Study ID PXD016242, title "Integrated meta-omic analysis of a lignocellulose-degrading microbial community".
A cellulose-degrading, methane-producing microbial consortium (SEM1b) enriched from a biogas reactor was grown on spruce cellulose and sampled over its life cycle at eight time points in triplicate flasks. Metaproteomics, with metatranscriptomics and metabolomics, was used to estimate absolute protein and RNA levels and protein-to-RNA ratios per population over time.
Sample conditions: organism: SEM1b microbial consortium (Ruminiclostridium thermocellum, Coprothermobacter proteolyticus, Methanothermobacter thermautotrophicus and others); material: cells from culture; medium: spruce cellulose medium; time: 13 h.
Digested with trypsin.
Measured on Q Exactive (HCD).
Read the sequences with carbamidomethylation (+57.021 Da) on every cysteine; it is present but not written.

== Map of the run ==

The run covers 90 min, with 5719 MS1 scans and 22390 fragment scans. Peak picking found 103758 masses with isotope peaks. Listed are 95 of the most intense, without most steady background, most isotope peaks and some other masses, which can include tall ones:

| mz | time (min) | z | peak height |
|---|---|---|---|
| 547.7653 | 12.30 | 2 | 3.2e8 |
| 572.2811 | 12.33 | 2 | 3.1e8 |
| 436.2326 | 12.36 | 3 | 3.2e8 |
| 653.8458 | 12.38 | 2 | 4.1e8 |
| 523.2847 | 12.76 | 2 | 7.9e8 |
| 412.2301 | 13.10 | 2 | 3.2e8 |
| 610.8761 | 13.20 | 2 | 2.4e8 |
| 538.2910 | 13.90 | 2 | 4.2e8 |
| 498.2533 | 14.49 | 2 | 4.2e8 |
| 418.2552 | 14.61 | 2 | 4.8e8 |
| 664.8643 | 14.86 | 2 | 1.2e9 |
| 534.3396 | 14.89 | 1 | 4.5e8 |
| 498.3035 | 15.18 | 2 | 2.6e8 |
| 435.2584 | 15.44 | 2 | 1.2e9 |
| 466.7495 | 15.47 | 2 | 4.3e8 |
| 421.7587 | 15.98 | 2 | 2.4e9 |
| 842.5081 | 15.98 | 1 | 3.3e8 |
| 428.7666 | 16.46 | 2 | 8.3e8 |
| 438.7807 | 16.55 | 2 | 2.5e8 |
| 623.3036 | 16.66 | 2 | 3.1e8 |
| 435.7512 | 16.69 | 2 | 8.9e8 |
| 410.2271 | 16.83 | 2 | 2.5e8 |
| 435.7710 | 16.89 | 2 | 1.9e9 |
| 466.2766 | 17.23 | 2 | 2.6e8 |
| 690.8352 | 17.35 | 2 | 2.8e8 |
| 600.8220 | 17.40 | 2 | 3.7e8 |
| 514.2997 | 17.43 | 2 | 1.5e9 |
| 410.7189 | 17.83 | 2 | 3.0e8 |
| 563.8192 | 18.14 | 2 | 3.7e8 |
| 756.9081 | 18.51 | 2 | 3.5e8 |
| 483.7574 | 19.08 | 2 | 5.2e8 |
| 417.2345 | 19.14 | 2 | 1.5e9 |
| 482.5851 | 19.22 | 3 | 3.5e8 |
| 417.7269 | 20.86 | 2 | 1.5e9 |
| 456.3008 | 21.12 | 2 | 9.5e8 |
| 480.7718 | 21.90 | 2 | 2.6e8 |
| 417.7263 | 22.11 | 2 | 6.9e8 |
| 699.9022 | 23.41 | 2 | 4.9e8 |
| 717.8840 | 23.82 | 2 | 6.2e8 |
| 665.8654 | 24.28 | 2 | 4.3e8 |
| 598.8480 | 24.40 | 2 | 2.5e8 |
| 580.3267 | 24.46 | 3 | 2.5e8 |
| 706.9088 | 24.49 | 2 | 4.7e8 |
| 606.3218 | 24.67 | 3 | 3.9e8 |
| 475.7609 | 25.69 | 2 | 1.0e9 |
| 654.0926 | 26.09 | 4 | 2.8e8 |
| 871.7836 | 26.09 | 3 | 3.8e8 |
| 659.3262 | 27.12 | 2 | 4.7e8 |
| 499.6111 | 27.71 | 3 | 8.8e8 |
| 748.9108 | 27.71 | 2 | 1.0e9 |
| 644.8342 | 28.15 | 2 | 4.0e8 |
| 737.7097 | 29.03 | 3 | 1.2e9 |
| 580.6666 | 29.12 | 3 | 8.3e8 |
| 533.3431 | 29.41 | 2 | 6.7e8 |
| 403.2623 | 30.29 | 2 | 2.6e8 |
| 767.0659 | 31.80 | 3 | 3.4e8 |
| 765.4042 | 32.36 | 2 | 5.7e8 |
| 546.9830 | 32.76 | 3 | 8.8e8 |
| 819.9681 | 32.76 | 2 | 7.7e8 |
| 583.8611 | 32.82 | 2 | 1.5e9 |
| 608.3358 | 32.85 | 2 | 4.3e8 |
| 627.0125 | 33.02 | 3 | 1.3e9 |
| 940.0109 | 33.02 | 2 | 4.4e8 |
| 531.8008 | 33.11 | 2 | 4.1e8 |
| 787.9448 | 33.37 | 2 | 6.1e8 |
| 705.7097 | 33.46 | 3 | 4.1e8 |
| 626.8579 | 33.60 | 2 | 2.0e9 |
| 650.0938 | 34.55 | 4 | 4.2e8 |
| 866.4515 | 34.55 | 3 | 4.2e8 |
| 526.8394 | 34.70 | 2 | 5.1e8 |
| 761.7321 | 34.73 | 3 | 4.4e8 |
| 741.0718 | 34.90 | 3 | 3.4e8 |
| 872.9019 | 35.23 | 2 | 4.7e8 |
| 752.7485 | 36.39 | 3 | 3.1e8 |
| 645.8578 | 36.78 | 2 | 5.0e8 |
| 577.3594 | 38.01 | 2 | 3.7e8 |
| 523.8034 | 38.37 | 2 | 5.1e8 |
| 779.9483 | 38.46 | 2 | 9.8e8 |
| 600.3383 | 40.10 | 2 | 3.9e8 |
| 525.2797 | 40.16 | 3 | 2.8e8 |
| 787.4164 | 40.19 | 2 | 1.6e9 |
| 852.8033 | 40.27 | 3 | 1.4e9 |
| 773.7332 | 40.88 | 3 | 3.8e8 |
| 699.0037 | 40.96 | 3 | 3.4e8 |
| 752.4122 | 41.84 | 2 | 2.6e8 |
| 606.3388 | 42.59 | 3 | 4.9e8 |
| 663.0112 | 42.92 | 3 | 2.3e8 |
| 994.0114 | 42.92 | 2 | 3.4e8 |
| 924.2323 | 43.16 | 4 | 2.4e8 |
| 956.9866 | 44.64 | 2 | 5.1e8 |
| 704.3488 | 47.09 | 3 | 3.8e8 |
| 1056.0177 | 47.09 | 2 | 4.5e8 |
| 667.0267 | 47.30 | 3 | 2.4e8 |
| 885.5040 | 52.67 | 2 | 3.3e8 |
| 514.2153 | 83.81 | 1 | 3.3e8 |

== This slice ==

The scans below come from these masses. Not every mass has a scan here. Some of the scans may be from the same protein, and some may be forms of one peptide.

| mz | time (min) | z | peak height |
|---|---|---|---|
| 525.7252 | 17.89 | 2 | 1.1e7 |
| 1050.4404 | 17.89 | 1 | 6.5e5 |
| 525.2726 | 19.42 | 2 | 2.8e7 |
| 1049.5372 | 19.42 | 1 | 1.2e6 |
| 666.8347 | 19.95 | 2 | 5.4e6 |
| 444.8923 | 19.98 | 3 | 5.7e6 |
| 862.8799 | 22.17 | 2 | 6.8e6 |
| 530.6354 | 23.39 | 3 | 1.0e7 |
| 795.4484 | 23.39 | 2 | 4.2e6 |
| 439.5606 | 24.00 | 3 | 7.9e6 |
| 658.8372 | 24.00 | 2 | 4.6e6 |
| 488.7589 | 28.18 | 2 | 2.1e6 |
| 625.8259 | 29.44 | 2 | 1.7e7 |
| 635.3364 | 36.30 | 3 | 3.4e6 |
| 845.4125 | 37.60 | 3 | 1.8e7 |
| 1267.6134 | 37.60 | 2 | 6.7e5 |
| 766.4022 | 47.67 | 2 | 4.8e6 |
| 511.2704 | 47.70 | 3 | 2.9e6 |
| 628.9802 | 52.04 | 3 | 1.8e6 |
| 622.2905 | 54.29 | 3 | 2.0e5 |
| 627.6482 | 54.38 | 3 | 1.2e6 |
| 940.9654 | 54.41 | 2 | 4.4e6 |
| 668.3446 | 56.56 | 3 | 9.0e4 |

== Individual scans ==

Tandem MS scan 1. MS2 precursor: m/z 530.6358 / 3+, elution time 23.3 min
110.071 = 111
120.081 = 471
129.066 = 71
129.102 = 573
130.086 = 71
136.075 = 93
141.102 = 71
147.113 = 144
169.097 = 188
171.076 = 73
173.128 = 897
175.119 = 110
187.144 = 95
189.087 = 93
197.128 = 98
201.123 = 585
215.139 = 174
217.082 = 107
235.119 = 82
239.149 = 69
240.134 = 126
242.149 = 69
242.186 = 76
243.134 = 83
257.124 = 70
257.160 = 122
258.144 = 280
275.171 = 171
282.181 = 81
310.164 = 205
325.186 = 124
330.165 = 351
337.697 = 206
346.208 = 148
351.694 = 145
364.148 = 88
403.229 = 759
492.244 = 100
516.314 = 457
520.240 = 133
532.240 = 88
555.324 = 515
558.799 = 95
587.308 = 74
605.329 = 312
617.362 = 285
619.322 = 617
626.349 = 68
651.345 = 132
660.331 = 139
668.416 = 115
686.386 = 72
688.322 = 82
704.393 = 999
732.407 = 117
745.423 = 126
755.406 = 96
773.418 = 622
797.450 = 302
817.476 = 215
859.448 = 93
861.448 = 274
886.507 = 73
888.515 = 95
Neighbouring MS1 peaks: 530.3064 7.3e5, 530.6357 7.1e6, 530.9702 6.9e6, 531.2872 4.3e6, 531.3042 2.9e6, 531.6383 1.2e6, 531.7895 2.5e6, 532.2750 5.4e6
Annotated peaks:
- 147.113: y1 +K
- 275.171: y2 +Q
- 346.208: y3 +A
- 403.229: y4 +G
- 516.314: y5 +L
- 617.362: y6 +T
- 704.393: y7 +S
- 817.476: y8 +I
- 888.515: y9 +A
- 242.186: b2 +IK
- 605.329: b5 +TDF
- 351.694: b6²⁺ +P
- 773.418: b7 +A
- 886.507: b8 +I
- 129.102: y1-H2O
- 130.086: y1-NH3
- 257.160: y2-H2O
- 258.144: y2-NH3
- 686.386: y7-H2O
- 755.406: b7-H2O
- 745.423: a7
- 129.066: internal GA
- 141.102: internal PA-CO
- 169.097: internal PA
- 171.076: internal ST-H2O
- 173.128: internal IS-CO
- 187.144: internal TL-CO
- 189.087: internal ST
- 197.128: internal TL-H2O
- 201.123: internal IS
- 215.139: internal TL
- 217.082: internal TD
- 242.149: internal LGA
- 257.124: internal GAQ
- 282.181: internal PAI
- 364.148: internal TDF
- 492.244: internal KTDF
- 120.081: Imm-F
Proposed sequence: IKTDFPAISTLGAQK
Match probability: 0.99
From: Methenyltetrahydromethanopterin cyclohydrolase (mch, O26867, Methanothermobacter thermautotrophicus)

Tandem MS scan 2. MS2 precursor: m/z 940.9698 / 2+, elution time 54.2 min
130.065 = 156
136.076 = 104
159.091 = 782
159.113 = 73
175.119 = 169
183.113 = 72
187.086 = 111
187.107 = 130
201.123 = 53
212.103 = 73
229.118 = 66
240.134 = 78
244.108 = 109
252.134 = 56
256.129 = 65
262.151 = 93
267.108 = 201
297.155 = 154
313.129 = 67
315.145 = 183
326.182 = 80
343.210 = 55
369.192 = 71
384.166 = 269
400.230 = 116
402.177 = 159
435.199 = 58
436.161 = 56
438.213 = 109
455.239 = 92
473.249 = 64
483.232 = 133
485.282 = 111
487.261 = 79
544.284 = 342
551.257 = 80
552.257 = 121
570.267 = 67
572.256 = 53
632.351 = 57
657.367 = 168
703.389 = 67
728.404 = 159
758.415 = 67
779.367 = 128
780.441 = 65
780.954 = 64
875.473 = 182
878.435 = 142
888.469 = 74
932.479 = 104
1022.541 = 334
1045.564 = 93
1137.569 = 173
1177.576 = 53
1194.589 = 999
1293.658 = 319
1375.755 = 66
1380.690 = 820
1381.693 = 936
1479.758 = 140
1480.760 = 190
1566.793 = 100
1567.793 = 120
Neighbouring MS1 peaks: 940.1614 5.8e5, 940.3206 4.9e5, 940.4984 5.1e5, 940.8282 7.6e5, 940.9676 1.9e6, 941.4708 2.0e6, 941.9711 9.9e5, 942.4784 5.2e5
Annotated peaks:
- 175.119: y1 +R
- 343.210: y3 +PA
- 400.230: y4 +G
- 487.261: y5 +S
- 544.284: y6 +G
- 657.367: y7 +L
- 728.404: y8 +A
- 875.473: y9 +F
- 1022.541: y10 +F
- 1137.569: y11 +D
- 1194.589: y12 +G
- 1293.658: y13 +V
- 1380.690: y14 +S
- 1479.758: y15 +V
- 1566.793: y16 +S
- 315.145: b3 +AGW
- 402.177: b4 +S
- 326.182: y3-NH3
- 384.166: b4-H2O
- 483.232: b5-H2O
- 570.267: b6-H2O
- 159.113: internal SV-CO
- 187.107: internal SV
- 244.108: internal GW
- 159.091: Imm-W
- 1381.693: y14 M+1
- 1480.760: y15 M+1
- 1567.793: y16 M+1
Proposed sequence: AGWSVSVGDFFALGSGPAR
Match probability: 0.99
From: Methenyltetrahydromethanopterin cyclohydrolase (mch, O26867, Methanothermobacter thermautotrophicus)

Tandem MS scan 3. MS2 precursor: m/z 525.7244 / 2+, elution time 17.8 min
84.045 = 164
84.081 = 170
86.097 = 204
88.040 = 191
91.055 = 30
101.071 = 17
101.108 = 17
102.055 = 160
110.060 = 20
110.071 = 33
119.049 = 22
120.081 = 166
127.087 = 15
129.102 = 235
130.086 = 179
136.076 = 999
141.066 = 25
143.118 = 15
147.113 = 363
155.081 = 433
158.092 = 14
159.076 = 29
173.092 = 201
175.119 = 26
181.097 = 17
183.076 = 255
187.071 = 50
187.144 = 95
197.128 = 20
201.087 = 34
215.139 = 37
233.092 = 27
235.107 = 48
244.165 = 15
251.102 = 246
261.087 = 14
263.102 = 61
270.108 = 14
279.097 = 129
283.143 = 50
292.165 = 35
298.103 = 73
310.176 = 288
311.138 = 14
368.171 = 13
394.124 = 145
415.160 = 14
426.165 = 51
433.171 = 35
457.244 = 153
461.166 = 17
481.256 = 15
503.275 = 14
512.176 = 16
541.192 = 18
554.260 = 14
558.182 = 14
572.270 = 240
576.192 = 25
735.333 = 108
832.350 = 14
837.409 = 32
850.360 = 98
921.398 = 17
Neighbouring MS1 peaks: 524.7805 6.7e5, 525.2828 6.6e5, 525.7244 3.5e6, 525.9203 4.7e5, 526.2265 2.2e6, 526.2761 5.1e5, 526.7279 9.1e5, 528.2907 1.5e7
Annotated peaks:
- 147.113: y1 +K
- 310.176: y2 +Y
- 457.244: y3 +F
- 572.270: y4 +D
- 735.333: y5 +Y
- 368.171: y5²⁺
- 850.360: y6 +D
- 921.398: y7 +A
- 201.087: b2 +EA
- 129.102: y1-H2O
- 130.086: y1-NH3
- 292.165: y2-H2O
- 554.260: y4-H2O
- 832.350: y6-H2O
- 183.076: b2-H2O
- 298.103: b3-H2O
- 461.166: b4-H2O
- 576.192: b5-H2O
- 102.055: a1
- 173.092: a2
- 159.076: internal AD-CO
- 187.071: internal AD
- 235.107: internal DF-CO
- 251.102: internal DY-CO
- 263.102: internal DF
- 279.097: internal DY
- 283.143: internal FY-CO
- 311.138: internal FY
- 394.124: internal DYD
- 426.165: internal YDF
- 541.192: internal DYDF
- 84.045: Imm-E-H2O
- 84.081: Imm-K-NH3
- 88.040: Imm-D
- 101.108: Imm-K
- 120.081: Imm-F
- 136.076: Imm-Y
Proposed sequence: EADYDFYK
Match probability: 0.99
From: Methenyltetrahydromethanopterin cyclohydrolase (mch, O26867, Methanothermobacter thermautotrophicus)

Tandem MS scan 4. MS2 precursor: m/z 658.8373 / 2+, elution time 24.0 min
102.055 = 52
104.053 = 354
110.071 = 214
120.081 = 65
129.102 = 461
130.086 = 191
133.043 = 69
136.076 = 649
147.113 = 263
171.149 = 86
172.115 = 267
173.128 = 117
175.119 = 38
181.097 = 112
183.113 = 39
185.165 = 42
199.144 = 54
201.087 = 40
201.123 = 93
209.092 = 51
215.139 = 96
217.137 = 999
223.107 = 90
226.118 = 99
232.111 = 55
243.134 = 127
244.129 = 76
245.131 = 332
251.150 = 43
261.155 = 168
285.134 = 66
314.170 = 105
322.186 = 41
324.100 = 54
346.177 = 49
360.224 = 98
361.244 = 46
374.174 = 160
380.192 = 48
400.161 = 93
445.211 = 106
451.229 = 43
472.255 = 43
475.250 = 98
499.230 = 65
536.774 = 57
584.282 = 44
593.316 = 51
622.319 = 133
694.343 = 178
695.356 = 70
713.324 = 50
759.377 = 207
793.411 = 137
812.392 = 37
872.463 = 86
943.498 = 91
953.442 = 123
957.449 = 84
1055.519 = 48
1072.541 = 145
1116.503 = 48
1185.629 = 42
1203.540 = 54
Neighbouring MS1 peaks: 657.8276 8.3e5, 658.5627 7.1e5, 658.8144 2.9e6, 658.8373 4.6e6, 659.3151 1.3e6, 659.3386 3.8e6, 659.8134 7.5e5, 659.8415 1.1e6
Annotated peaks:
- 147.113: y1 +K
- 261.155: y2 +N
- 360.224: y3 +V
- 475.250: y4 +D
- 622.319: y5 +F
- 759.377: y6 +H
- 380.192: y6²⁺
- 872.463: y7 +L
- 943.498: y8 +A
- 472.255: y8²⁺
- 1072.541: y9 +E
- 536.774: y9²⁺
- 1185.629: y10 +L
- 593.316: y10²⁺
- 245.131: b2 +ML
- 374.174: b3 +E
- 445.211: b4 +A
- 695.356: b6 +LH
- 957.449: b8 +FD
- 129.102: y1-H2O
- 130.086: y1-NH3
- 244.129: y2-NH3
- 1055.519: y9-NH3
- 217.137: a2
- 346.177: a3
- 201.087: internal EA
- 215.139: internal LE-CO
- 243.134: internal LE
- 251.150: internal LH
- 285.134: internal HF
- 314.170: internal LEA
- 322.186: internal ALH
- 400.161: internal HFD
- 451.229: internal EALH
- 499.230: internal HFDV
- 102.055: Imm-E
- 104.053: Imm-M
- 110.071: Imm-H
- 120.081: Imm-F
Proposed sequence: MLEALHFDVNK
Match probability: 0.99
From: Methenyltetrahydromethanopterin cyclohydrolase (mch, O26867, Methanothermobacter thermautotrophicus)

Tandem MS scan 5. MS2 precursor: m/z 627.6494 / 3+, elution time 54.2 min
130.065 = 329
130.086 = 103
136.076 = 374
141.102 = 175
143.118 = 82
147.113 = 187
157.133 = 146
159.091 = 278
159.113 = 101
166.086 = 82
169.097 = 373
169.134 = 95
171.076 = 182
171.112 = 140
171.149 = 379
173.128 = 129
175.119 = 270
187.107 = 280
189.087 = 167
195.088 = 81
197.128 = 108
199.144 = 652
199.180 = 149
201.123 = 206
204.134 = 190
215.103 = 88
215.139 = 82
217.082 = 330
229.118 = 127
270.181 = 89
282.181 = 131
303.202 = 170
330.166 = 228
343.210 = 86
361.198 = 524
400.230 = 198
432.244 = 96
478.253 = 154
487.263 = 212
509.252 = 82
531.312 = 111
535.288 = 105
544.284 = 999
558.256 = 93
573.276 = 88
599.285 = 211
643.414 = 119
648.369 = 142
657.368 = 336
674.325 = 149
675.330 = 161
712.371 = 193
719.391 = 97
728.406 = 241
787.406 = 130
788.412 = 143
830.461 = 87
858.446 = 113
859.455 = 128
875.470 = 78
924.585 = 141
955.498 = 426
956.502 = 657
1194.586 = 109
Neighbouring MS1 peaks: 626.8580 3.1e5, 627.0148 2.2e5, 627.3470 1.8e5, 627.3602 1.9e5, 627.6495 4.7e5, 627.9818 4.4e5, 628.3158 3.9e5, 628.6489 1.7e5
The same neutral mass as scan 2, at another charge and at about the same time. Recurring here: scan 2's y3, y4, y5, y6, y7, y8, y9 and y12.
Annotated peaks:
- 175.119: y1 +R
- 343.210: y3 +PA
- 400.230: y4 +G
- 487.263: y5 +S
- 544.284: y6 +G
- 657.368: y7 +L
- 728.406: y8 +A
- 875.470: y9 +F
- 1194.586: y12 +GDF
- 858.446: y9-NH3
- 159.091: Imm-W
Proposed sequence: AGWSVSVGDFFALGSGPAR
Match probability: 0.99
From: Methenyltetrahydromethanopterin cyclohydrolase (mch, O26867, Methanothermobacter thermautotrophicus)

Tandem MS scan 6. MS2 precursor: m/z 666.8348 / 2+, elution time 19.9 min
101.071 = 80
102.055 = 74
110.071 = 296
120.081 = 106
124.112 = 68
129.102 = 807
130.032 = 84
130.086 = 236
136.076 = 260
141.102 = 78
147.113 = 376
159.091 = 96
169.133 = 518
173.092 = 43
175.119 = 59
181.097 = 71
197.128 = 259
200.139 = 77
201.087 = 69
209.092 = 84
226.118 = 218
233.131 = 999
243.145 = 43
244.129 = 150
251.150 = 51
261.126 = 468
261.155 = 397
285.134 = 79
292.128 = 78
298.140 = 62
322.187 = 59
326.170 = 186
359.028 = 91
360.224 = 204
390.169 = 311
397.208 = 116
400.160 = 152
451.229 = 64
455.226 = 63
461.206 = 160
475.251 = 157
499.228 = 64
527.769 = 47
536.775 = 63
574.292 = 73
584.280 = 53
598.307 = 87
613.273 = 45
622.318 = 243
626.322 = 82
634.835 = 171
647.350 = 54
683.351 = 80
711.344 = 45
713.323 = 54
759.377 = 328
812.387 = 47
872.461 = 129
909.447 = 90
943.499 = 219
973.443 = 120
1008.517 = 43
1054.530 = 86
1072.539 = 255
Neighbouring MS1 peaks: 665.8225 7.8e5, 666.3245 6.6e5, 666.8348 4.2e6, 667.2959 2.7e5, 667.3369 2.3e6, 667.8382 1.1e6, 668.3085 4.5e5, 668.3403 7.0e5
Compared with scan 4, the neutral mass is about 15.99 Da heavier. Shared peaks include that scan's y3, y4, y5, y6, y7, y8, y9 and y9²⁺. Shifted by that mass: scan 4's b2 to 261.126, b3 to 390.169, b4 to 461.206, b6 to 711.344, b8 to 973.443.
Annotated peaks:
- 147.113: y1 +K
- 261.155: y2 +N
- 360.224: y3 +V
- 475.251: y4 +D
- 622.318: y5 +F
- 759.377: y6 +H
- 872.461: y7 +L
- 943.499: y8 +A
- 1072.539: y9 +E
- 536.775: y9²⁺
- 261.126: b2 +M[Oxidation]L
- 390.169: b3 +E
- 461.206: b4 +A
- 574.292: b5 +L
- 711.344: b6 +H
- 973.443: b8 +FD
- 129.102: y1-H2O
- 130.086: y1-NH3
- 243.145: y2-H2O
- 244.129: y2-NH3
- 1054.530: y9-H2O
- 527.769: y9-H2O²⁺
- 197.128: b2-CH4SO
- 326.170: b3-CH4SO
- 397.208: b4-CH4SO
- 647.350: b6-CH4SO
- 909.447: b8-CH4SO
- 1008.517: b9-CH4SO
- 233.131: a2
- 683.351: a6
- 634.835: prec-CH4SO²⁺
- 173.092: internal EA-CO
- 201.087: internal EA
- 251.150: internal LH
- 285.134: internal HF
- 322.187: internal ALH
- 400.160: internal HFD
- 451.229: internal EALH
- 499.228: internal HFDV
- 102.055: Imm-E
- 110.071: Imm-H
- 120.081: Imm-F
Proposed sequence: M[Oxidation]LEALHFDVNK
Match probability: 0.99
From: Methenyltetrahydromethanopterin cyclohydrolase (mch, O26867, Methanothermobacter thermautotrophicus)

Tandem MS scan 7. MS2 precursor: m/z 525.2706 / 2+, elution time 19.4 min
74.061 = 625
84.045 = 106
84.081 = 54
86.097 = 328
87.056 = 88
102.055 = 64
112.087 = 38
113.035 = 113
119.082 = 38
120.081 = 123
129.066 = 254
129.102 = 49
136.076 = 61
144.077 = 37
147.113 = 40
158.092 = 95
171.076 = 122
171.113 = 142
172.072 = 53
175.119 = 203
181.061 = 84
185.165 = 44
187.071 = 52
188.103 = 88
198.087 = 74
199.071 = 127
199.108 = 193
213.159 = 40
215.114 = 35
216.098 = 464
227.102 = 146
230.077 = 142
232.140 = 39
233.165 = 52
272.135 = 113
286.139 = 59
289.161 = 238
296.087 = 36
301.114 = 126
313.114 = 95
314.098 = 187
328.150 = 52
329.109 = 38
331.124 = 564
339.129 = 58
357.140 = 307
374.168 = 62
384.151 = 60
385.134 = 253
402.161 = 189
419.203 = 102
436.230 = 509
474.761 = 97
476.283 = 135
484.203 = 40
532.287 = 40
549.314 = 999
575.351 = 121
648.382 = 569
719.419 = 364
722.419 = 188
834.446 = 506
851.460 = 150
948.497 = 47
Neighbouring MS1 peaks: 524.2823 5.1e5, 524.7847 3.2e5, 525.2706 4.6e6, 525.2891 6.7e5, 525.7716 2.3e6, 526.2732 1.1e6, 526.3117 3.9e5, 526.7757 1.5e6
Annotated peaks:
- 175.119: y1 +R
- 232.140: y2 +G
- 289.161: y3 +G
- 436.230: y4 +F
- 549.314: y5 +L
- 648.382: y6 +V
- 719.419: y7 +A
- 834.446: y8 +D
- 948.497: y9 +N
- 216.098: b2 +TN
- 331.124: b3 +D
- 402.161: b4 +A
- 158.092: y1-NH3
- 215.114: y2-NH3
- 272.135: y3-NH3
- 419.203: y4-NH3
- 532.287: y5-NH3
- 198.087: b2-H2O
- 199.071: b2-NH3
- 313.114: b3-H2O
- 314.098: b3-NH3
- 384.151: b4-H2O
- 385.134: b4-NH3
- 484.203: b5-NH3
- 74.061: a1
- 188.103: a2
- 374.168: a4
- 171.113: internal AV
- 185.165: internal VL-CO
- 187.071: internal DA
- 213.159: internal VL
- 230.077: internal ND
- 286.139: internal DAV
- 301.114: internal NDA
- 86.097: Imm-L/I
- 87.056: Imm-N
- 112.087: Imm-R-NH3
- 120.081: Imm-F
Proposed sequence: TNDAVLFGGR
Match probability: 0.99
From: Methenyltetrahydromethanopterin cyclohydrolase (mch, O26867, Methanothermobacter thermautotrophicus)
Another precursor seems to contribute: TPEFVSTIR, 2+, precursor 525.29. Ions: b2 199.108, b3 328.150, y4 476.283, y5 575.351, y6 722.419, y7 851.460

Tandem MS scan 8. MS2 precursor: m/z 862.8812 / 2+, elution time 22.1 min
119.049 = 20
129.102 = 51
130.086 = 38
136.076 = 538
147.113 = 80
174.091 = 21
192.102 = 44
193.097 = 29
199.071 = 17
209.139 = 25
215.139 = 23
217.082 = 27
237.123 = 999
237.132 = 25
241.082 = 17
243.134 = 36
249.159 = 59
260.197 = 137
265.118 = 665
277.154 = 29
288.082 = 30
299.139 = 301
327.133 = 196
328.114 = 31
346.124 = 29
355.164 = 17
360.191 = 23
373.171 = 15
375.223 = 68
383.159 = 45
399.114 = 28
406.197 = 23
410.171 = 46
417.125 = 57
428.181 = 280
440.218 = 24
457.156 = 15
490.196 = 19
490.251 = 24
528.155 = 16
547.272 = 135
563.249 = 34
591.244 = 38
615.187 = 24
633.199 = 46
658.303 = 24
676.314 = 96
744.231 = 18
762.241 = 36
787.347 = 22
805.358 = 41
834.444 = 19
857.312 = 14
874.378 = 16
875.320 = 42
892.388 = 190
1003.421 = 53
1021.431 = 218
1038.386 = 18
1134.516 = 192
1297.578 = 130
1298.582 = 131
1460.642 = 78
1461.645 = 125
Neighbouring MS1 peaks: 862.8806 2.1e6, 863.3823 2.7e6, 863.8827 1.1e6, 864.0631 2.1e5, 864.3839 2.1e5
Annotated peaks:
- 147.113: y1 +K
- 260.197: y2 +I
- 375.223: y3 +D
- 490.251: y4 +D
- 547.272: y5 +G
- 676.314: y6 +E
- 805.358: y7 +E
- 892.388: y8 +S
- 1021.431: y9 +E
- 1134.516: y10 +I
- 1297.578: y11 +Y
- 1460.642: y12 +Y
- 265.118: b2 +TY
- 428.181: b3 +Y
- 591.244: b4 +Y
- 129.102: y1-H2O
- 130.086: y1-NH3
- 658.303: y6-H2O
- 787.347: y7-H2O
- 874.378: y8-H2O
- 1003.421: y9-H2O
- 410.171: b3-H2O
- 237.123: a2
- 563.249: a4
- 199.071: internal ES-H2O
- 215.139: internal IE-CO
- 217.082: internal ES
- 243.134: internal IE
- 249.159: internal YI-CO
- 277.154: internal YI
- 288.082: internal GDD
- 299.139: internal YY-CO
- 327.133: internal YY
- 328.114: internal ESE-H2O
- 346.124: internal ESE
- 406.197: internal YIE
- 417.125: internal EGDD
- 440.218: internal YYI
- 490.196: internal YYY
- 136.076: Imm-Y
- 1298.582: y11 M+1
- 1461.645: y12 M+1
Proposed sequence: TYYYIESEEGDDIK
Match probability: 0.99
From: Methenyltetrahydromethanopterin cyclohydrolase (mch, O26867, Methanothermobacter thermautotrophicus)

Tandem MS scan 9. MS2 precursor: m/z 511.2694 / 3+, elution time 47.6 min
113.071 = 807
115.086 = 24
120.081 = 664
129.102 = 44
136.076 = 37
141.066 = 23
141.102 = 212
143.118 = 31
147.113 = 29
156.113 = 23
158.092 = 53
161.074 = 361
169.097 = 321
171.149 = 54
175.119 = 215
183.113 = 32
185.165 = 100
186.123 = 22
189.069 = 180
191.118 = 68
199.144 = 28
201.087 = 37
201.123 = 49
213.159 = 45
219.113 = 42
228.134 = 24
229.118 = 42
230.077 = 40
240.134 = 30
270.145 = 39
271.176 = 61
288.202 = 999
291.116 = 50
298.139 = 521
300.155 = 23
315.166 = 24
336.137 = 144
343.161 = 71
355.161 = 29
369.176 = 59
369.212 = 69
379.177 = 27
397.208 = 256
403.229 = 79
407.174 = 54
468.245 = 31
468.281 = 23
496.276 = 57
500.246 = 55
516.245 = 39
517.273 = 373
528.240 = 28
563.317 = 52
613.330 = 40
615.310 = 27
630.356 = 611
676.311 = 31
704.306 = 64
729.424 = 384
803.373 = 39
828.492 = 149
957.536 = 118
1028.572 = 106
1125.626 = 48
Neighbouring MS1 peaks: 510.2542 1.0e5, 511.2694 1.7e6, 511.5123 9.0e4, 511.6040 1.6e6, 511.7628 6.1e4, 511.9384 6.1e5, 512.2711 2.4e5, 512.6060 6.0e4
Annotated peaks:
- 175.119: y1 +R
- 288.202: y2 +L
- 403.229: y3 +D
- 517.273: y4 +N
- 630.356: y5 +I
- 729.424: y6 +V
- 828.492: y7 +V
- 957.536: y8 +E
- 1028.572: y9 +A
- 1125.626: y10 +P
- 563.317: y10²⁺
- 189.069: b2 +GM
- 336.137: b3 +F
- 407.174: b4 +A
- 704.306: b7 +PAE
- 803.373: b8 +V
- 158.092: y1-NH3
- 271.176: y2-NH3
- 500.246: y4-NH3
- 613.330: y5-NH3
- 161.074: a2
- 379.177: a4
- 676.311: a7
- 141.102: internal AP-CO
- 169.097: internal AP
- 171.149: internal VV-CO
- 185.165: internal VI-CO
- 191.118: internal FA-CO
- 199.144: internal VV
- 201.087: internal AE
- 201.123: internal EV-CO
- 213.159: internal VI
- 219.113: internal FA
- 228.134: internal IN
- 229.118: internal EV
- 230.077: internal ND
- 240.134: internal APA
- 298.139: internal PAE
- 300.155: internal AEV
- 343.161: internal IND
- 369.176: internal APAE
- 397.208: internal PAEV
- 496.276: internal PAEVV
- 120.081: Imm-F
Proposed sequence: GMFAPAEVVINDLR
Match probability: 0.99
From: Methenyltetrahydromethanopterin cyclohydrolase (mch, O26867, Methanothermobacter thermautotrophicus)

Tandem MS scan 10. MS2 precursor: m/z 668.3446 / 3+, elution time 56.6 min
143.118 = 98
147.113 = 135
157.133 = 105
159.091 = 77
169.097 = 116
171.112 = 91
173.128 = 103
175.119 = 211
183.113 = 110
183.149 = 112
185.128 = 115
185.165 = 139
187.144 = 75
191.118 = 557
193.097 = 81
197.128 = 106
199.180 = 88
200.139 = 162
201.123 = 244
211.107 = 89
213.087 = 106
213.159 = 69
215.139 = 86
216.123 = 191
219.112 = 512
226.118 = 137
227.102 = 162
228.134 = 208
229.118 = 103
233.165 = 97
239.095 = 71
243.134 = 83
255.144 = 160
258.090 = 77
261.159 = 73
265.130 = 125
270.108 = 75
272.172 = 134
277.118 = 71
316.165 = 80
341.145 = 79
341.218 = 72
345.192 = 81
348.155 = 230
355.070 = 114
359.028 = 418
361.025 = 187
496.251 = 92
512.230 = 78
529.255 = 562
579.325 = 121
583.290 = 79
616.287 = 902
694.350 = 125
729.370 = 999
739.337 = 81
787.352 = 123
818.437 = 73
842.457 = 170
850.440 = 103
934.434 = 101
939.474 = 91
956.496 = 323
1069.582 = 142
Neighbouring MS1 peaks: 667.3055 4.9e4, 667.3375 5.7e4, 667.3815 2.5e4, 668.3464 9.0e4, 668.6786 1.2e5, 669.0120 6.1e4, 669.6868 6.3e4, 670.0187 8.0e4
Annotated peaks:
- 175.119: y1 +R
- 272.172: y2 +P
- 529.255: y4 +PC
- 265.130: y4²⁺
- 616.287: y5 +S
- 729.370: y6 +L
- 842.457: y7 +I
- 956.496: y8 +N
- 1069.582: y9 +I
- 219.112: b2 +AF
- 348.155: b3 +E
- 934.434: b9
- 255.144: y2-NH3
- 512.230: y4-NH3
- 939.474: y8-NH3
- 191.118: a2
- 169.097: internal PA
- 173.128: internal LS-CO
- 183.113: internal LS-H2O
- 200.139: internal IN-CO
- 201.123: internal LS
- 211.107: internal EV-H2O
- 226.118: internal GPA
- 228.134: internal IN
- 229.118: internal EV
- 233.165: internal FI-CO
- 258.090: internal PC
- 261.159: internal FI
- 270.108: internal DGP
- 277.118: internal FE
- 316.165: internal PAF
- 341.145: internal DGPA
- 341.218: internal INI
Proposed sequence: AFEVDGPAFINILSPCPR
Match probability: 0.90
From: Pyruvate synthase subunit PorB (porB, L0S1T1, Tepidanaerobacter acetatoxydans)

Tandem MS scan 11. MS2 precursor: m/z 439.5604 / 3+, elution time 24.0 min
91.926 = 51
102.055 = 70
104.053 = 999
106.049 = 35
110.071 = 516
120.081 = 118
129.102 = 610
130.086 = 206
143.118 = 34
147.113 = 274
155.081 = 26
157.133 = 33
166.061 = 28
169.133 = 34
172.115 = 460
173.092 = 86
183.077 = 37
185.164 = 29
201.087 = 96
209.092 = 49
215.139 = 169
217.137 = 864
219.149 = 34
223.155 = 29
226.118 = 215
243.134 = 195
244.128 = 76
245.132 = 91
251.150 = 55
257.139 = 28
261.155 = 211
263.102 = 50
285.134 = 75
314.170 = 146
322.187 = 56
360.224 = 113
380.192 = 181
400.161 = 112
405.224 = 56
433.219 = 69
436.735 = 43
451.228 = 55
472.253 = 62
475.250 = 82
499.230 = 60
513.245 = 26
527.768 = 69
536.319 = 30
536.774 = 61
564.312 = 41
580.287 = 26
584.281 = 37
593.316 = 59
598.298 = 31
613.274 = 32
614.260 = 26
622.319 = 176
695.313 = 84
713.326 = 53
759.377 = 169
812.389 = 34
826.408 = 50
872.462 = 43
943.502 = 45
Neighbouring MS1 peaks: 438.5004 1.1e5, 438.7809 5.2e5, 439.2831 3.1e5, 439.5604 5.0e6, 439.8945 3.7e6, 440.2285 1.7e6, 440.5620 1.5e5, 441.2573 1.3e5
The same neutral mass as scan 4, in a different charge state and at about the same time. Recurring here: that scan's y5, y6, y6²⁺, y7, y8, y8²⁺, y9²⁺ and y10²⁺.
Annotated peaks:
- 147.113: y1 +K
- 261.155: y2 +N
- 360.224: y3 +V
- 475.250: y4 +D
- 622.319: y5 +F
- 759.377: y6 +H
- 380.192: y6²⁺
- 872.462: y7 +L
- 436.735: y7²⁺
- 943.502: y8 +A
- 472.253: y8²⁺
- 536.774: y9²⁺ +E
- 593.316: y10²⁺ +L
- 245.132: b2 +ML
- 129.102: y1-H2O
- 130.086: y1-NH3
- 244.128: y2-NH3
- 527.768: y9-H2O²⁺
- 217.137: a2
- 173.092: internal EA-CO
- 183.077: internal EA-H2O
- 201.087: internal EA
- 215.139: internal LE-CO
- 223.155: internal LH-CO
- 243.134: internal LE
- 251.150: internal LH
- 257.139: internal HF-CO
- 263.102: internal FD
- 285.134: internal HF
- 314.170: internal LEA
- 322.187: internal ALH
- 400.161: internal HFD
- 451.228: internal EALH
- 499.230: internal HFDV
- 513.245: internal LHFD
- 102.055: Imm-E
- 104.053: Imm-M
- 110.071: Imm-H
- 120.081: Imm-F
Proposed sequence: MLEALHFDVNK
Match probability: 0.99
From: Methenyltetrahydromethanopterin cyclohydrolase (mch, O26867, Methanothermobacter thermautotrophicus)

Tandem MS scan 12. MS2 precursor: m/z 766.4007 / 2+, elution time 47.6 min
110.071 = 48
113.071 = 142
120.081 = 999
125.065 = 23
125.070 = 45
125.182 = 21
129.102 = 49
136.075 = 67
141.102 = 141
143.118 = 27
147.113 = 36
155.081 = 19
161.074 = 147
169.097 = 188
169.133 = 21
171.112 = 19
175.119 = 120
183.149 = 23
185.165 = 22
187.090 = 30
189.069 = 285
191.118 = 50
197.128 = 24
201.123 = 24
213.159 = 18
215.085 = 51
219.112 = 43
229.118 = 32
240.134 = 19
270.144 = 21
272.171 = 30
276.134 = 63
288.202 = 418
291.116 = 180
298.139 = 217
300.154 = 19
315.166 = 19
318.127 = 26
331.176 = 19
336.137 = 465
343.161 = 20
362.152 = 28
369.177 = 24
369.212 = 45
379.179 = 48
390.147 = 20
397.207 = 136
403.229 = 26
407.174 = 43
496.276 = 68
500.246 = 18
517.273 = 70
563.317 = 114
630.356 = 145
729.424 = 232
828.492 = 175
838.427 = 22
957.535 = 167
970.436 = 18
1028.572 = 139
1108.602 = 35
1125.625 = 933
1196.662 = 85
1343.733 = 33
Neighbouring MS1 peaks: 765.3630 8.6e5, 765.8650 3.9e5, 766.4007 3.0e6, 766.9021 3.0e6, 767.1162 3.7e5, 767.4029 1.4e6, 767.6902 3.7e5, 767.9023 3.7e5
Same neutral mass as scan 9, in a different charge state and at about the same time. The peaks in common include scan 9's y4, y5, y6, y7, y8, y9, y10 and y10²⁺.
Annotated peaks:
- 175.119: y1 +R
- 288.202: y2 +L
- 403.229: y3 +D
- 517.273: y4 +N
- 630.356: y5 +I
- 729.424: y6 +V
- 828.492: y7 +V
- 957.535: y8 +E
- 1028.572: y9 +A
- 1125.625: y10 +P
- 563.317: y10²⁺
- 1196.662: y11 +A
- 1343.733: y12 +F
- 189.069: b2 +GM
- 336.137: b3 +F
- 407.174: b4 +A
- 500.246: y4-NH3
- 1108.602: y10-NH3
- 318.127: b3-H2O
- 161.074: a2
- 379.179: a4
- 141.102: internal AP-CO
- 169.097: internal AP
- 185.165: internal VI-CO
- 191.118: internal FA-CO
- 201.123: internal EV-CO
- 213.159: internal VI
- 219.112: internal FA
- 229.118: internal EV
- 240.134: internal APA
- 298.139: internal PAE
- 300.154: internal AEV
- 343.161: internal IND
- 369.177: internal APAE
- 397.207: internal PAEV
- 496.276: internal PAEVV
- 120.081: Imm-F
Proposed sequence: GMFAPAEVVINDLR
Match probability: 0.99
From: Methenyltetrahydromethanopterin cyclohydrolase (mch, O26867, Methanothermobacter thermautotrophicus)

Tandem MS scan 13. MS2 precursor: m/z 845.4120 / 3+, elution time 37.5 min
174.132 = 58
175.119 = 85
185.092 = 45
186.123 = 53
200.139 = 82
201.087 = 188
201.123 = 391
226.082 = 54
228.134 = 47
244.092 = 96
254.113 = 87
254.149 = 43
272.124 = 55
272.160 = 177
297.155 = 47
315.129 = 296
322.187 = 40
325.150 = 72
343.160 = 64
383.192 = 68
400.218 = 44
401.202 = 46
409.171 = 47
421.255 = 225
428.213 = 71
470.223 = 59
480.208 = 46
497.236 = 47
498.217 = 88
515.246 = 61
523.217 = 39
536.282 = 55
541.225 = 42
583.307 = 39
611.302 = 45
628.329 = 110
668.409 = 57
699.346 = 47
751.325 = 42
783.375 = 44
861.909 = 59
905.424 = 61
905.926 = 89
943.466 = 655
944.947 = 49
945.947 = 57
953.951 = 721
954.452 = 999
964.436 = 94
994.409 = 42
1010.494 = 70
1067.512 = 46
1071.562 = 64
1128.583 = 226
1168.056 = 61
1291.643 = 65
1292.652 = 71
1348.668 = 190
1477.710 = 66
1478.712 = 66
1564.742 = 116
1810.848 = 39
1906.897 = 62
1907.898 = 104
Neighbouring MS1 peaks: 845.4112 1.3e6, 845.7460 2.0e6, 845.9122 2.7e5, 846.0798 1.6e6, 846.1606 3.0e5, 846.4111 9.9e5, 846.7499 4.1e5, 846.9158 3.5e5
Annotated peaks:
- 175.119: y1 +R
- 322.187: y2 +F
- 421.255: y3 +V
- 536.282: y4 +D
- 699.346: y5 +Y
- 943.466: y7 +PF
- 1071.562: y8 +K
- 1128.583: y9 +G
- 1291.643: y10 +Y
- 1348.668: y11 +G
- 1477.710: y12 +E
- 1564.742: y13 +S
- 861.909: y15²⁺ +SA
- 905.424: y16²⁺ +S
- 1906.897: y17 +P
- 953.951: y17²⁺
- 1010.494: y18²⁺ +L
- 1067.512: y19²⁺ +N
- 201.123: b2 +SL
- 272.160: b3 +A
- 401.202: b4 +E
- 515.246: b5 +N
- 628.329: b6 +L
- 944.947: y17-H2O²⁺
- 254.149: b3-H2O
- 383.192: b4-H2O
- 497.236: b5-H2O
- 498.217: b5-NH3
- 611.302: b6-NH3
- 185.092: internal PS
- 186.123: internal GK
- 200.139: internal NL-CO
- 201.087: internal AE
- 226.082: internal EN-H2O
- 228.134: internal NL
- 244.092: internal EN
- 254.113: internal PSS-H2O
- 272.124: internal PSS
- 315.129: internal AEN
- 343.160: internal PSSA
- 428.213: internal LAEN
- 523.217: internal PFYD
- 905.926: y16²⁺ M+1
- 954.452: y17²⁺ M+1
- 1292.652: y10 M+1
- 1478.712: y12 M+1
- 1907.898: y17 M+1
Proposed sequence: SLAENLPSSASEGYGKPFYDVFR
Match probability: 0.99
From: Methenyltetrahydromethanopterin cyclohydrolase (mch, O26867, Methanothermobacter thermautotrophicus)

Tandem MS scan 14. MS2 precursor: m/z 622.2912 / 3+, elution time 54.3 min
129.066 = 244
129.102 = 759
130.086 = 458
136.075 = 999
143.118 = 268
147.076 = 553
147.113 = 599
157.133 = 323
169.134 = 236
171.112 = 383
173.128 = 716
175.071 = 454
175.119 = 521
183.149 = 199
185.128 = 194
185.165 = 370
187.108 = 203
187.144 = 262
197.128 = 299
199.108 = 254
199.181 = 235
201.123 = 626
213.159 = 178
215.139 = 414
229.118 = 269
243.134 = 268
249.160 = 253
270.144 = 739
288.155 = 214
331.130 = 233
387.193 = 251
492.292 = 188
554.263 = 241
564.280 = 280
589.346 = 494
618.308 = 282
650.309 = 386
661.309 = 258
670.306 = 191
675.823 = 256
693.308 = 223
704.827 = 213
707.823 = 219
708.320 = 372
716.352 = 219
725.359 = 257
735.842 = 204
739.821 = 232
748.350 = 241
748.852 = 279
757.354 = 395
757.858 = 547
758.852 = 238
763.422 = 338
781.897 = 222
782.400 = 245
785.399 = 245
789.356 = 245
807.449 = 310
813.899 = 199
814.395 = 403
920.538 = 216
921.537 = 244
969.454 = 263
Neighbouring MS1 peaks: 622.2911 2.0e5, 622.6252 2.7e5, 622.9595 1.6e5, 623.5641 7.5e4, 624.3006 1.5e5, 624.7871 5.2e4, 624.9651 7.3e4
Annotated peaks: no assignments
Proposed sequence: no reliable match

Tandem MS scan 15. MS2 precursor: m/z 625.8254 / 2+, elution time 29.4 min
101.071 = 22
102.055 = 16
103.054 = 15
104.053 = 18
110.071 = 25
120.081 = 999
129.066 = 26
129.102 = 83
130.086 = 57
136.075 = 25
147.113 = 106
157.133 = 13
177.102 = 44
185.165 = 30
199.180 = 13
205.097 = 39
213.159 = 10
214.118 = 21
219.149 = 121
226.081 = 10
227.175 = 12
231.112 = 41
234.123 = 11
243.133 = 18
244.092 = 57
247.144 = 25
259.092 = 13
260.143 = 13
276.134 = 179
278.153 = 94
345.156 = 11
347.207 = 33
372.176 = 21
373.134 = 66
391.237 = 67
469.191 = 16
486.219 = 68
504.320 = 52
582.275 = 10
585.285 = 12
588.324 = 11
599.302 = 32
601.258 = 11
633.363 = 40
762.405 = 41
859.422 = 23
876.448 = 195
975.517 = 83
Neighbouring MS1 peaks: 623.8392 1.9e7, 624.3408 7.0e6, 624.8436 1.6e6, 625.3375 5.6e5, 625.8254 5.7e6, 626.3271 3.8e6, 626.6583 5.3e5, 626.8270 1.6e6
Annotated peaks:
- 147.113: y1 +K
- 278.153: y2 +M
- 391.237: y3 +L
- 504.320: y4 +L
- 633.363: y5 +E
- 762.405: y6 +E
- 876.448: y7 +N
- 975.517: y8 +V
- 129.066: b2 +AG
- 276.134: b3 +F
- 129.102: y1-H2O
- 130.086: y1-NH3
- 260.143: y2-H2O
- 859.422: y7-NH3
- 601.258: b6-NH3
- 101.071: a2
- 177.102: internal GF-CO
- 199.180: internal LL-CO
- 205.097: internal GF
- 214.118: internal VN
- 219.149: internal FV-CO
- 226.081: internal NE-H2O
- 227.175: internal LL
- 243.133: internal EL
- 244.092: internal NE
- 247.144: internal FV
- 259.092: internal EE
- 372.176: internal EEL
- 373.134: internal NEE
- 486.219: internal NEEL
- 102.055: Imm-E
- 104.053: Imm-M
- 120.081: Imm-F
Proposed sequence: AGFVNEELLMK
Match probability: 0.99
From: Methenyltetrahydromethanopterin cyclohydrolase (mch, O26867, Methanothermobacter thermautotrophicus)

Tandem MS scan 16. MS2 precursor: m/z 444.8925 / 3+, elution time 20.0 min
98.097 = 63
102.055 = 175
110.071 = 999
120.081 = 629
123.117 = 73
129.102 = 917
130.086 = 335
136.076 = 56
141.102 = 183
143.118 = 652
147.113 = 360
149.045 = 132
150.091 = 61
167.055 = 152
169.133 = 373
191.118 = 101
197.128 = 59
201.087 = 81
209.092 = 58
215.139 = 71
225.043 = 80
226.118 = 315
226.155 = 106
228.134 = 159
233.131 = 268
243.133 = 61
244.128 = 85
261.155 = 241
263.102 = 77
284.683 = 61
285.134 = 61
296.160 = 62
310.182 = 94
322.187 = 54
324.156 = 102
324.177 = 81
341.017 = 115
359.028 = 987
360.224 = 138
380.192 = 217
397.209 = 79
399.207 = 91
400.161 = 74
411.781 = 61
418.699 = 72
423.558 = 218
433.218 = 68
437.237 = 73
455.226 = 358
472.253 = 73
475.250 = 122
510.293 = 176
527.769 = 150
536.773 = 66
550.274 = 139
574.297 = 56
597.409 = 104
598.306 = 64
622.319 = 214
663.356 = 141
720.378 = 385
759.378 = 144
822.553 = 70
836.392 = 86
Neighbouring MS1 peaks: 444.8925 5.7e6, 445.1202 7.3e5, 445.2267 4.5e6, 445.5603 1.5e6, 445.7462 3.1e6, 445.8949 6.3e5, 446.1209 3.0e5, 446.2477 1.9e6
Same neutral mass as scan 6, in a different charge state and at about the same time. The peaks in common include scan 6's y1, y2, y3, y4, y5, y6 and y9²⁺.
Annotated peaks:
- 147.113: y1 +K
- 261.155: y2 +N
- 360.224: y3 +V
- 475.250: y4 +D
- 622.319: y5 +F
- 759.378: y6 +H
- 380.192: y6²⁺
- 472.253: y8²⁺ +AL
- 536.773: y9²⁺ +E
- 129.102: y1-H2O
- 130.086: y1-NH3
- 244.128: y2-NH3
- 527.769: y9-H2O²⁺
- 197.128: b2-CH4SO
- 397.209: b4-CH4SO
- 510.293: b5-CH4SO
- 233.131: a2
- 423.558: prec-CH4SO³⁺
- 322.187: internal ALH
- 400.161: internal HFD
- 102.055: Imm-E
- 110.071: Imm-H
- 120.081: Imm-F
Proposed sequence: M[Oxidation]LEALHFDVNK
Match probability: 0.99
From: Methenyltetrahydromethanopterin cyclohydrolase (mch, O26867, Methanothermobacter thermautotrophicus)

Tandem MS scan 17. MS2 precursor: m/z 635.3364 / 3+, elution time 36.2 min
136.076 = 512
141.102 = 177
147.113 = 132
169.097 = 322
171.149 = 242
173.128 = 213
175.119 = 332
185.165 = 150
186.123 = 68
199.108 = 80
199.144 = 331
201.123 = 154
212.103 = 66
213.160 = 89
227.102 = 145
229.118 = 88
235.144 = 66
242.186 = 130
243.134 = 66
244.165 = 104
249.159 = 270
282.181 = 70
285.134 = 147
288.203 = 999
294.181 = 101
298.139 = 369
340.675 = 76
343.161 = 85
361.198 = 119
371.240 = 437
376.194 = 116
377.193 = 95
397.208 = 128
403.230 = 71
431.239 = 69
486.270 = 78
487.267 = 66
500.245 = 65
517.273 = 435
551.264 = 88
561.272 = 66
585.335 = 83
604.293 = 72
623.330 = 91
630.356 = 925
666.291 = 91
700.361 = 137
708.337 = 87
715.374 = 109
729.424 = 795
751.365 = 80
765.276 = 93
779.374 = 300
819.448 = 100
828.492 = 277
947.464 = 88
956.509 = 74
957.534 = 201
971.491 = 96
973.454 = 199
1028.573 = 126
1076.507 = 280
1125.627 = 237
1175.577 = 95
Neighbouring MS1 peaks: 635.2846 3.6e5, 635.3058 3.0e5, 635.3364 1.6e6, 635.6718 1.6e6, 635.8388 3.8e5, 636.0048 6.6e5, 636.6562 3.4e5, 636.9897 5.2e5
Relative to scan 12, the neutral mass is about 372.20 Da heavier. Recurring here: that scan's y3, y4, y5, y6, y7, y8, y9 and y10. Shifted by that mass: that scan's b2 to 561.272 (b5 here), b3 to 708.337 (b6 here), b4 to 779.374 (b7 here).
Annotated peaks:
- 175.119: y1 +R
- 288.203: y2 +L
- 403.230: y3 +D
- 517.273: y4 +N
- 630.356: y5 +I
- 729.424: y6 +V
- 828.492: y7 +V
- 957.534: y8 +E
- 1028.573: y9 +A
- 1125.627: y10 +P
- 229.118: b2 +ID
- 561.272: b5 +KGM[Oxidation]
- 708.337: b6 +F
- 779.374: b7 +A
- 947.464: b9 +PA
- 1076.507: b10 +E
- 1175.577: b11 +V
- 500.245: y4-NH3
- 397.208: b4-NH3
- 199.108: b4-NH3²⁺
- 715.374: b7-CH4SO
- 201.123: a2
- 141.102: internal AP-CO
- 169.097: internal AP
- 171.149: internal VV-CO
- 185.165: internal VI-CO
- 186.123: internal KG
- 199.144: internal VV
- 213.160: internal VI
- 298.139: internal PAE
- 343.161: internal IND
Proposed sequence: IDKGM[Oxidation]FAPAEVVINDLR
Match probability: 0.99
From: Methenyltetrahydromethanopterin cyclohydrolase (mch, O26867, Methanothermobacter thermautotrophicus)

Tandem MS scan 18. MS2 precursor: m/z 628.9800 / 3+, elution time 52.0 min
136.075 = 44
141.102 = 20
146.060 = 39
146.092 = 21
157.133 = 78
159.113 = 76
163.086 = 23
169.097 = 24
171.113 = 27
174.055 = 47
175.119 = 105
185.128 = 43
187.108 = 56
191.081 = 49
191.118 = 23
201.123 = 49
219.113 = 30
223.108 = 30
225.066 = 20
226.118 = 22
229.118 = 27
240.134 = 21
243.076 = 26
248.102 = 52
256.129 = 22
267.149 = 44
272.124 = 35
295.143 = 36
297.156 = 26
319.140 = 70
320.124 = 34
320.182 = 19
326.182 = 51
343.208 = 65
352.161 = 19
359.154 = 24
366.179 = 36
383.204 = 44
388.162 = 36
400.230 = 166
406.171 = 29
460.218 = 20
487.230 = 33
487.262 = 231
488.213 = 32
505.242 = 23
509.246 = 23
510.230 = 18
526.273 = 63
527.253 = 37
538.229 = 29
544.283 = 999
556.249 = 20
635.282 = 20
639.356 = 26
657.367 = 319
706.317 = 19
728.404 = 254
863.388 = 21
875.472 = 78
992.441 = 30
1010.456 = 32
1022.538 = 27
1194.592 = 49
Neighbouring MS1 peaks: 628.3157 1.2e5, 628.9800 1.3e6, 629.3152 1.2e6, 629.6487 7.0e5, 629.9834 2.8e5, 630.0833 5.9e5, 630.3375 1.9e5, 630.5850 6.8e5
Against scan 5, this peptide measures about 3.99 Da heavier. The peaks in common include scan 5's y3, y4, y5, y6, y7, y8, y9 and y12.
Annotated peaks:
- 175.119: y1 +R
- 343.208: y3 +PA
- 400.230: y4 +G
- 487.262: y5 +S
- 544.283: y6 +G
- 657.367: y7 +L
- 728.404: y8 +A
- 875.472: y9 +F
- 1022.538: y10 +F
- 1194.592: y12 +GD
- 319.140: b3 +AGW[Trp->Kynurenin]
- 406.171: b4 +S
- 505.242: b5 +V
- 863.388: b9
- 1010.456: b10 +F
- 326.182: y3-NH3
- 383.204: y4-NH3
- 526.273: y6-H2O
- 527.253: y6-NH3
- 639.356: y7-H2O
- 320.182: y7-H2O²⁺
- 388.162: b4-H2O
- 487.230: b5-H2O
- 992.441: b10-H2O
- 141.102: internal PA-CO
- 157.133: internal AL-CO
- 159.113: internal SV-CO
- 169.097: internal PA
- 171.113: internal LG
- 185.128: internal AL
- 187.108: internal SV
- 191.118: internal FA-CO
- 219.113: internal FA
- 226.118: internal GPA
- 248.102: internal GW[Trp->Kynurenin]
- 267.149: internal FF-CO
- 272.124: internal VGD
- 295.143: internal FF
- 320.124: internal GDF
- 359.154: internal SVGD
- 366.179: internal FFA
Proposed sequence: AGW[Trp->Kynurenin]SVSVGDFFALGSGPAR
Match probability: 0.85
Runners-up: other (prob. 0.15)
From: Methenyltetrahydromethanopterin cyclohydrolase (mch, O26867, Methanothermobacter thermautotrophicus)

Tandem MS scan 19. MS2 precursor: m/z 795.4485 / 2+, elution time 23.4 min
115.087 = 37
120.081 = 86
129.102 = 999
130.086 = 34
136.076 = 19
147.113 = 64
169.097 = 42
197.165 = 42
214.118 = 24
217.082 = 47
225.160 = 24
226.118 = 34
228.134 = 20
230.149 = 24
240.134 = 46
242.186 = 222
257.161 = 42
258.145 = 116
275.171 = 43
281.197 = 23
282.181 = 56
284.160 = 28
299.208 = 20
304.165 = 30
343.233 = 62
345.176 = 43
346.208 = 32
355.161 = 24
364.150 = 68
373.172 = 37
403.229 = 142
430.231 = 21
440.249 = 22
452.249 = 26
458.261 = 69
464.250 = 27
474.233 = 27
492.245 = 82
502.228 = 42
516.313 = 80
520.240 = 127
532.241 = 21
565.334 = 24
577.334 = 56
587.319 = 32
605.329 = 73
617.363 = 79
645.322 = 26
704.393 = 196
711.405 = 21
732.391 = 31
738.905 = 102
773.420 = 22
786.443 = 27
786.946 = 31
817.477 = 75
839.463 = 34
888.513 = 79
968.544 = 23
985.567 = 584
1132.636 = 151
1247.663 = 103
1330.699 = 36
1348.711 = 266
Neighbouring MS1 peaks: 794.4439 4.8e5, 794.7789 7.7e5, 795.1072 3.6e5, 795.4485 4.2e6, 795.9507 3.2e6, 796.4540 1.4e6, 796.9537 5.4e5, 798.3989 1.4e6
Same neutral mass as scan 1, in a different charge state and at about the same time. The peaks in common include that scan's y2, y3, y4, y5, y6, y7, y8 and y9.
Annotated peaks:
- 147.113: y1 +K
- 275.171: y2 +Q
- 346.208: y3 +A
- 403.229: y4 +G
- 516.313: y5 +L
- 617.363: y6 +T
- 704.393: y7 +S
- 817.477: y8 +I
- 888.513: y9 +A
- 985.567: y10 +P
- 1132.636: y11 +F
- 1247.663: y12 +D
- 1348.711: y13 +T
- 738.905: y14²⁺ +K
- 242.186: b2 +IK
- 343.233: b3 +T
- 458.261: b4 +D
- 605.329: b5 +F
- 773.420: b7 +PA
- 129.102: y1-H2O
- 130.086: y1-NH3
- 257.161: y2-H2O
- 258.145: y2-NH3
- 968.544: y10-NH3
- 1330.699: y13-H2O
- 225.160: b2-NH3
- 440.249: b4-H2O
- 587.319: b5-H2O
- 577.334: a5
- 786.443: prec-H2O²⁺
- 169.097: internal PA
- 217.082: internal TD
- 230.149: internal KT
- 282.181: internal PAI
- 345.176: internal KTD
- 364.150: internal TDF
- 492.245: internal KTDF
- 120.081: Imm-F
- 786.946: prec-H2O²⁺ M+1
Proposed sequence: IKTDFPAISTLGAQK
Match probability: 0.99
From: Methenyltetrahydromethanopterin cyclohydrolase (mch, O26867, Methanothermobacter thermautotrophicus)

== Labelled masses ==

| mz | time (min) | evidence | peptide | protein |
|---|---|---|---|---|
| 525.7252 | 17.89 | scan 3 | EADYDFYK | mch |
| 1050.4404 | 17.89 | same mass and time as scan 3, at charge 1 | EADYDFYK | mch |
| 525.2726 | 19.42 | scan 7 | TNDAVLFGGR | mch |
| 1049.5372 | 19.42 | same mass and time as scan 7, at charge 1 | TNDAVLFGGR | mch |
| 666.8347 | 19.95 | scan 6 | M[Oxidation]LEALHFDVNK | mch |
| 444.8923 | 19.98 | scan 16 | M[Oxidation]LEALHFDVNK | mch |
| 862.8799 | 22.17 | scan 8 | TYYYIESEEGDDIK | mch |
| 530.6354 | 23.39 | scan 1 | IKTDFPAISTLGAQK | mch |
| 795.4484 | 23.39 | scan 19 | IKTDFPAISTLGAQK | mch |
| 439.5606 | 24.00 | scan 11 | MLEALHFDVNK | mch |
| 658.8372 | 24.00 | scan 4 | MLEALHFDVNK | mch |
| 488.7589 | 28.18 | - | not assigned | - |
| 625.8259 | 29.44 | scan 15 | AGFVNEELLMK | mch |
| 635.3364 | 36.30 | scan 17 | IDKGM[Oxidation]FAPAEVVINDLR | mch |
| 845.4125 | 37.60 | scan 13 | SLAENLPSSASEGYGKPFYDVFR | mch |
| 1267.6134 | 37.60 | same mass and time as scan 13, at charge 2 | SLAENLPSSASEGYGKPFYDVFR | mch |
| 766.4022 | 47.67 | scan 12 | GMFAPAEVVINDLR | mch |
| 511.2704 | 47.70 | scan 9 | GMFAPAEVVINDLR | mch |
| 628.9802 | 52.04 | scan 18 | AGW[Trp->Kynurenin]SVSVGDFFALGSGPAR | mch |
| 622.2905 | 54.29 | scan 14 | not assigned | - |
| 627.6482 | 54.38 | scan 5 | AGWSVSVGDFFALGSGPAR | mch |
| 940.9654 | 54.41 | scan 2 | AGWSVSVGDFFALGSGPAR | mch |
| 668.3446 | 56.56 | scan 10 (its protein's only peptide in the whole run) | AFEVDGPAFINILSPCPR | porB (rests on one peptide) |

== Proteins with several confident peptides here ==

- Scans 1, 2, 3, 4, 5, 6, 7, 8, 9, 11, 12, 13, 15, 16, 17, 18 and 19: 10 peptides of Methenyltetrahydromethanopterin cyclohydrolase (mch, O26867, Methanothermobacter thermautotrophicus). These scans cover residues 82-115, 194-204, 228-299 and 306-316 of its 320 residues.